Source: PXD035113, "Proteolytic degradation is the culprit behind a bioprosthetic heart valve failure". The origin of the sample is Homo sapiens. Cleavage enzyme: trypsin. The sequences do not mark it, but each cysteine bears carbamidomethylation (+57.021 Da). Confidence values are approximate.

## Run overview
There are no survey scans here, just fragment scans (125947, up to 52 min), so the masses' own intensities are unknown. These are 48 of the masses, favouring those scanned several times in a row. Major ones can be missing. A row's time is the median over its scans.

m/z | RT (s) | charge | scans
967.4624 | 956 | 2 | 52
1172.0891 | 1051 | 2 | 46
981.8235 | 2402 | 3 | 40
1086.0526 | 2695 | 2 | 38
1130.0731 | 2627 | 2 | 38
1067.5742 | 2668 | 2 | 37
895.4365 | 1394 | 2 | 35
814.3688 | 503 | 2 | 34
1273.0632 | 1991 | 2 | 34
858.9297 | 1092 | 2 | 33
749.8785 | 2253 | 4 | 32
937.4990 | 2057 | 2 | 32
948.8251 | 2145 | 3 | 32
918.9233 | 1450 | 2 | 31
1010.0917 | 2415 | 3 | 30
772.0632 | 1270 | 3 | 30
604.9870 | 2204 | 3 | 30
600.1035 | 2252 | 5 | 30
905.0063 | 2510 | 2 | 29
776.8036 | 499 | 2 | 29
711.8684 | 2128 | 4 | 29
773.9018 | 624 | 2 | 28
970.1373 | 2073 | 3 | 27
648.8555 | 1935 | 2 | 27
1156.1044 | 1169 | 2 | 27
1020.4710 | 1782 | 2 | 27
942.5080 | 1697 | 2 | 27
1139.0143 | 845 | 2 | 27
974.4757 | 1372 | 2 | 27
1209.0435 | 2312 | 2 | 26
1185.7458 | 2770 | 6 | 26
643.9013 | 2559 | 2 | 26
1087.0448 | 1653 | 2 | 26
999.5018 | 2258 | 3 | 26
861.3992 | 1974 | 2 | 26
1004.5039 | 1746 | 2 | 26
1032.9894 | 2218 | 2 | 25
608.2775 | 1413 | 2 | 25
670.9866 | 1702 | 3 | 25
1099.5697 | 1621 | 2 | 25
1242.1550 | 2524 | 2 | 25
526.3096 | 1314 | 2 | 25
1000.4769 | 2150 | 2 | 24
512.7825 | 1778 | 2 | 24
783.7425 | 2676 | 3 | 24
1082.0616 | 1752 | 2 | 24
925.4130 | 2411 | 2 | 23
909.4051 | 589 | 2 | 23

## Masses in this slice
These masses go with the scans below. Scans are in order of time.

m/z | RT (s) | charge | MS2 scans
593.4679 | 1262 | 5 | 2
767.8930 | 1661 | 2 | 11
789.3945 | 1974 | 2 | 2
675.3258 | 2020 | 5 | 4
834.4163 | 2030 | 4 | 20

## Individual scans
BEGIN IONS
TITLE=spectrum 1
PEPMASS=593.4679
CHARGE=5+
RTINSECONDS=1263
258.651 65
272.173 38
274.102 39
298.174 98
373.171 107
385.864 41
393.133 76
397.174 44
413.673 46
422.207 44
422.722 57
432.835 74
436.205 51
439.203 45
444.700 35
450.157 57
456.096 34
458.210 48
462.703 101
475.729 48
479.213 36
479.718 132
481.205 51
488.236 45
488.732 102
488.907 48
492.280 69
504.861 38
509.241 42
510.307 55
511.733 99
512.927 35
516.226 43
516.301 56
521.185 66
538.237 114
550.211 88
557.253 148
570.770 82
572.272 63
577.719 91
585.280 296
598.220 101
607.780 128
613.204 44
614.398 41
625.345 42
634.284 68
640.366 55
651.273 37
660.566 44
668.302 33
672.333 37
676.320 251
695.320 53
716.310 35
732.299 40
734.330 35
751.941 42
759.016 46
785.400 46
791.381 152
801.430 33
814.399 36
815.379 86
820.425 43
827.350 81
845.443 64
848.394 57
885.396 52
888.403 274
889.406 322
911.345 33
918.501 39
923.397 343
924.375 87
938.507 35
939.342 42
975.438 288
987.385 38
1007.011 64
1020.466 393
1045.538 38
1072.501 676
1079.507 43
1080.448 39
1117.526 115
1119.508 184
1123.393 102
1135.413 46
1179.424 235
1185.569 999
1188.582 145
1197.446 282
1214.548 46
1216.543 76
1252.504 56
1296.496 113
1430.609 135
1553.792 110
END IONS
Marked peaks: 272.173 y2 +PR; 516.301 y4 +PF; 258.651 y4^2+; 676.320 y5 +C; 888.403 y7 +PD; 444.700 y7^2+; 975.438 y8 +S; 1072.501 y9 +P; 1185.569 y10 +L; 479.213 y8-H2O^2+; 397.174 int PSPD; 458.210 int PLCS
Candidate peptides:
#1 LDGAVGCMPLCSM[+15.9949]DVRLPSPDCPFPR (confidence 35%)
#2 LDGAVGCM[+15.9949]PLCSMDVRLPSPDCPFPR (confidence 30%)
#3 LDGAVGCMP[+15.9949]LCSMDVRLPSPDCPFPR (confidence 5%)
#4 another sequence or form (confidence 30%)

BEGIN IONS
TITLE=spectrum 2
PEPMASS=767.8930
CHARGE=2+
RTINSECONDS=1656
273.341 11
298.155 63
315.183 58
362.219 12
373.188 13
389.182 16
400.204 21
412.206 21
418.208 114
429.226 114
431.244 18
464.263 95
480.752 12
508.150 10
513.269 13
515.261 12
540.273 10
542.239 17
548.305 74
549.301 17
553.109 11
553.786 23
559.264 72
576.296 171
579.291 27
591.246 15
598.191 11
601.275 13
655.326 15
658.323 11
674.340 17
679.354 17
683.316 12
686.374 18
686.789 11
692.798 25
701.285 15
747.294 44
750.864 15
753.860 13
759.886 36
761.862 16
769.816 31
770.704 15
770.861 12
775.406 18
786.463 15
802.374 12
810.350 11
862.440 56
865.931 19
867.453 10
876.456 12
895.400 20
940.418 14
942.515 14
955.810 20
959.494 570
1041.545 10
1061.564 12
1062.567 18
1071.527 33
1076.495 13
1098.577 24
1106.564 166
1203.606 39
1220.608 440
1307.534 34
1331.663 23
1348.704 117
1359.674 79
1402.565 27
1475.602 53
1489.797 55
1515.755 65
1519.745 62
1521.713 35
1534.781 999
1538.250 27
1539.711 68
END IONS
Marked peaks: 464.263 y4; 579.291 y5 +D; 775.406 y7 +PV; 862.440 y8 +S; 959.494 y9 +P; 1106.564 y10 +F; 553.786 y10^2+; 1220.608 y11 +N; 1348.704 y12 +K; 315.183 b2 +WK; 429.226 b3 +N; 576.296 b4 +F; 1071.527 b9; 1331.663 y12-NH3; 298.155 b2-NH3; 559.264 b4-NH3; 1534.781 precursor
Candidate peptides:
#1 WKNFPSPVDAAFR (confidence 99%)

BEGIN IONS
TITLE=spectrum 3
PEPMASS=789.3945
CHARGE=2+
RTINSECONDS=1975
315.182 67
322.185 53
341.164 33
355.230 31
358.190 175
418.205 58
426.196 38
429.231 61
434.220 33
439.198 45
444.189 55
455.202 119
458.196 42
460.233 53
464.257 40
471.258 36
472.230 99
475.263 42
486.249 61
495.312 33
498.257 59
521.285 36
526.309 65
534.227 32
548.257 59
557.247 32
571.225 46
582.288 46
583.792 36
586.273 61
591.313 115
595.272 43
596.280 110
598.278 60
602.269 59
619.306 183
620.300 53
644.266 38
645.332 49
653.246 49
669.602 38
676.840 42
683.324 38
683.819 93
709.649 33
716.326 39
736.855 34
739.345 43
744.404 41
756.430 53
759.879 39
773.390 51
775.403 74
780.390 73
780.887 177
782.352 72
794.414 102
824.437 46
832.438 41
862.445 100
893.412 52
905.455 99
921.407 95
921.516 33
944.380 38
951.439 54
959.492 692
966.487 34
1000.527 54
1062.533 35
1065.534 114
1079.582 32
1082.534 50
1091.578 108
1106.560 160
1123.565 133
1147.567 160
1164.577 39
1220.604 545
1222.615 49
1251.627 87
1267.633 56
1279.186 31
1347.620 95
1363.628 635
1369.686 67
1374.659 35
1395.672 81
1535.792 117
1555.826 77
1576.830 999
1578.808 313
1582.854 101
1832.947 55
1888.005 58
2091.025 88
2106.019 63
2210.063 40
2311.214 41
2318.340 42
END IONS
Compared with scan 2, this peptide measures about 43.00 Da heavier. Recurring here: scan 2's y4, y7, y8, y9, y10 and y11. Shifted by that mass: that scan's b2 to 358.190, b3 to 472.230, b4 to 619.306.
Marked peaks: 322.185 y2 +FR; 464.257 y4 +AA; 775.403 y7 +PVD; 862.445 y8 +S; 959.492 y9 +P; 1106.560 y10 +F; 1220.604 y11 +N; 358.190 b2 +WK[+43.0058]; 472.230 b3 +N; 619.306 b4 +F; 1374.659 y12-NH3; 341.164 b2-NH3; 455.202 b3-NH3; 602.269 b4-NH3; 620.300 b11-NH3^2+; 780.390 precursor-H2O^2+; 780.887 precursor-NH3^2+
Candidate peptides:
#1 WK[+43.0058]NFPSPVDAAFR (confidence 70%)
#2 [+43.0058]-WKNFPSPVDAAFR (confidence 20%)

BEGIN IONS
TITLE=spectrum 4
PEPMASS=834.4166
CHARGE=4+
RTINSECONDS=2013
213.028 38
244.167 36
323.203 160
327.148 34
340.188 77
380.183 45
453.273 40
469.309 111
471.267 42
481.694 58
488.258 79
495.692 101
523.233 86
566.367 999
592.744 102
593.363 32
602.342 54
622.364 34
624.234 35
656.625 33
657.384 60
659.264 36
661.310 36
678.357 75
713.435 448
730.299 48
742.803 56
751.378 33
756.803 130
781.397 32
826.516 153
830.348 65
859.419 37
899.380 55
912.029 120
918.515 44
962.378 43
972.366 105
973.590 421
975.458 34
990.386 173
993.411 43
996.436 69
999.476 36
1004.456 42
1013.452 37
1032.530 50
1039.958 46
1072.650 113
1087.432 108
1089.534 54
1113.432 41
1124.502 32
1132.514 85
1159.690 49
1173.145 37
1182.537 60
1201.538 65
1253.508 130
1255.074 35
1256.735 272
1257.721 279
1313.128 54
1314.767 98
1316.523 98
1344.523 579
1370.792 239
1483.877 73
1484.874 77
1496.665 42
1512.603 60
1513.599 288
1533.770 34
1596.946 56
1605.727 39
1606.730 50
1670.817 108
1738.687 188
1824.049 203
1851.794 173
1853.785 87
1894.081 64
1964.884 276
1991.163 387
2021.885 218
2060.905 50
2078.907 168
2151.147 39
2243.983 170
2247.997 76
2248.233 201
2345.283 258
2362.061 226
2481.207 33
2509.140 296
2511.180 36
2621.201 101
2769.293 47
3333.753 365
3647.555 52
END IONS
Marked peaks: 244.167 y2 +PK; 469.309 y4 +PK; 566.367 y5 +P; 713.435 y6 +F; 826.516 y7 +L; 973.590 y8 +F; 1072.650 y9 +V; 1159.690 y10 +S; 1256.735 y11 +P; 657.384 y12^2+ +G; 1370.792 y13 +G; 1483.877 y14 +L; 1596.946 y15 +L; 912.029 y17^2+ +PE; 1894.081 y18 +A; 1991.163 y19 +P; 2151.147 y20 +C; 2248.233 y21 +P; 2345.283 y22 +P; 1173.145 y22^2+; 830.348 b7; 990.386 b8 +C; 495.692 b8^2+; 1087.432 b9 +P; 592.744 b10^2+ +P; 1344.523 b11 +C; 1512.603 b13 +PA; 756.803 b13^2+; 1738.687 b15 +PE; 1851.794 b16 +L; 1964.884 b17 +L; 2021.885 b18 +G; 2078.907 b19 +G; 1039.958 b19^2+; 2362.061 b22 +PSV; 2509.140 b23 +F; 1255.074 b23^2+; 2769.293 b25 +LF; 972.366 b8-H2O; 2060.905 b19-H2O; 962.378 a8; 1316.523 a11; 340.188 int PEL; 453.273 int PELL; 523.233 int PPCPA; 1484.874 y14 M+1
Candidate peptides:
#1 SCDKTHTCPPCPAPELLGGPSVFLFPPKPK (confidence 99%)

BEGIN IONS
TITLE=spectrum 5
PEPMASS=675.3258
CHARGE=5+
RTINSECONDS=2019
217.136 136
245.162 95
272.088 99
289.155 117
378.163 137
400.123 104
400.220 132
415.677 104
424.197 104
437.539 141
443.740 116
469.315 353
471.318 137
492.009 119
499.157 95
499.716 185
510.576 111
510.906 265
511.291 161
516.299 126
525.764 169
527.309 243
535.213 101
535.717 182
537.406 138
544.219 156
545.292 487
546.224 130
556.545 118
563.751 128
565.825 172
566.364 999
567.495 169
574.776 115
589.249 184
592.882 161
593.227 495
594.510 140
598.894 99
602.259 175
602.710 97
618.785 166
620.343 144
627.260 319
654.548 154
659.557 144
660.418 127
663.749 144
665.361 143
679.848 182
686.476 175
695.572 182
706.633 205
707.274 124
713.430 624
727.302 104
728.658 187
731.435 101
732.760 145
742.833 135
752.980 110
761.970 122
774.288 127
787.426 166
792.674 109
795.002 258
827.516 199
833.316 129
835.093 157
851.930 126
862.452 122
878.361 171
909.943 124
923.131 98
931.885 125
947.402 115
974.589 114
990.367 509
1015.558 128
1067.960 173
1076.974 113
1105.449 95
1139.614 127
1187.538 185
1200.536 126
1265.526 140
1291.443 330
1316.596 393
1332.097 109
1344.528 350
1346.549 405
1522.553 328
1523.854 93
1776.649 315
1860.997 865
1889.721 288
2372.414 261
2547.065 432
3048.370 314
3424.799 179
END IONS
Marked peaks: 469.315 y4; 566.364 y5 +P; 713.430 y6 +F; 1860.997 y17; 415.677 b7^2+; 990.367 b8 +C; 544.219 b9^2+ +P; 1344.528 b11 +PC; 1776.649 b15; 592.882 b15^3+; 1889.721 b16 +L; 1200.536 b22^2+; 2547.065 b23 +F; 535.213 b9-H2O^2+; 663.749 b11-H2O^2+; 1265.526 b23-NH3^2+
Candidate peptides:
#1 SCDKTHTCPPCPAPELLGGPSVFLFPPKPK with a potassium ion in place of a proton (+37.956 Da); the site is not settled (confidence 40%)
#2 another sequence or form (confidence 60%)

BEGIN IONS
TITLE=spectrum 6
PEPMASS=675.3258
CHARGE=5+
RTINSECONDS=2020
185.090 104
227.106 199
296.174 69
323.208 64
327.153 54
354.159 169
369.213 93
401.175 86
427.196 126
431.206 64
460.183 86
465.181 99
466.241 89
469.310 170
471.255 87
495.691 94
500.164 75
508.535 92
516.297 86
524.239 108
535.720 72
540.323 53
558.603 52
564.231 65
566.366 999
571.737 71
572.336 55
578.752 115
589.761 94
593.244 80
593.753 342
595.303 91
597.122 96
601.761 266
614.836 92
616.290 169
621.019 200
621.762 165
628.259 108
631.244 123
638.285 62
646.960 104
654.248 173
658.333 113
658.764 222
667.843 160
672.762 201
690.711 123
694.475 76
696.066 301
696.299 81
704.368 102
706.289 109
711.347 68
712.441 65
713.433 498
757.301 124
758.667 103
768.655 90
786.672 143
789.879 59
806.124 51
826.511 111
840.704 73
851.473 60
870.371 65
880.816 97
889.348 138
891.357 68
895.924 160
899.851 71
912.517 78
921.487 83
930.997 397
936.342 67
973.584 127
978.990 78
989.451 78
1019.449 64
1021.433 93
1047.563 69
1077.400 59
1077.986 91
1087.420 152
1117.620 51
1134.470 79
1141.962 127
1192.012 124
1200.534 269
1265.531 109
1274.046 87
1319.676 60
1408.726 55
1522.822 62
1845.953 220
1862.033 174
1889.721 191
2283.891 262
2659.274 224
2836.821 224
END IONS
Marked peaks: 469.310 y4; 566.366 y5 +P; 713.433 y6 +F; 826.511 y7 +L; 973.584 y8 +F; 930.997 y17^2+; 495.691 b8^2+; 1087.420 b9 +P; 672.762 b11^2+ +PC; 1889.721 b16; 706.289 b19^3+ +LGG; 1200.534 b22^2+ +PSV; 1274.046 b23^2+ +F; 1021.433 b18-H2O^2+; 2283.891 b21-NH3; 1141.962 b21-H2O^2+; 1192.012 b22-NH3^2+; 1265.531 b23-NH3^2+; 323.208 int PPK
Candidate peptides:
#1 SCDKTHTCPPCPAPELLGGPSVFLFPPKPK with a potassium ion in place of a proton (+37.956 Da) (unlocalised) (confidence 40%)
#2 another sequence or form (confidence 60%)

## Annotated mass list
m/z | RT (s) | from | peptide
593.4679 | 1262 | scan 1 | LDGAVGCMPLCSM[+15.9949]DVRLPSPDCPFPR (only a guess)
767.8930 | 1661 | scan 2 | WKNFPSPVDAAFR
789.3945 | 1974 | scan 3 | WK[+43.0058]NFPSPVDAAFR (site uncertain)
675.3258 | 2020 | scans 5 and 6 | SCDKTHTCPPCPAPELLGGPSVFLFPPKPK, carrying a potassium ion in place of a proton (+37.956 Da) at an undetermined site (only a guess)
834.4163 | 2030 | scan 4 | SCDKTHTCPPCPAPELLGGPSVFLFPPKPK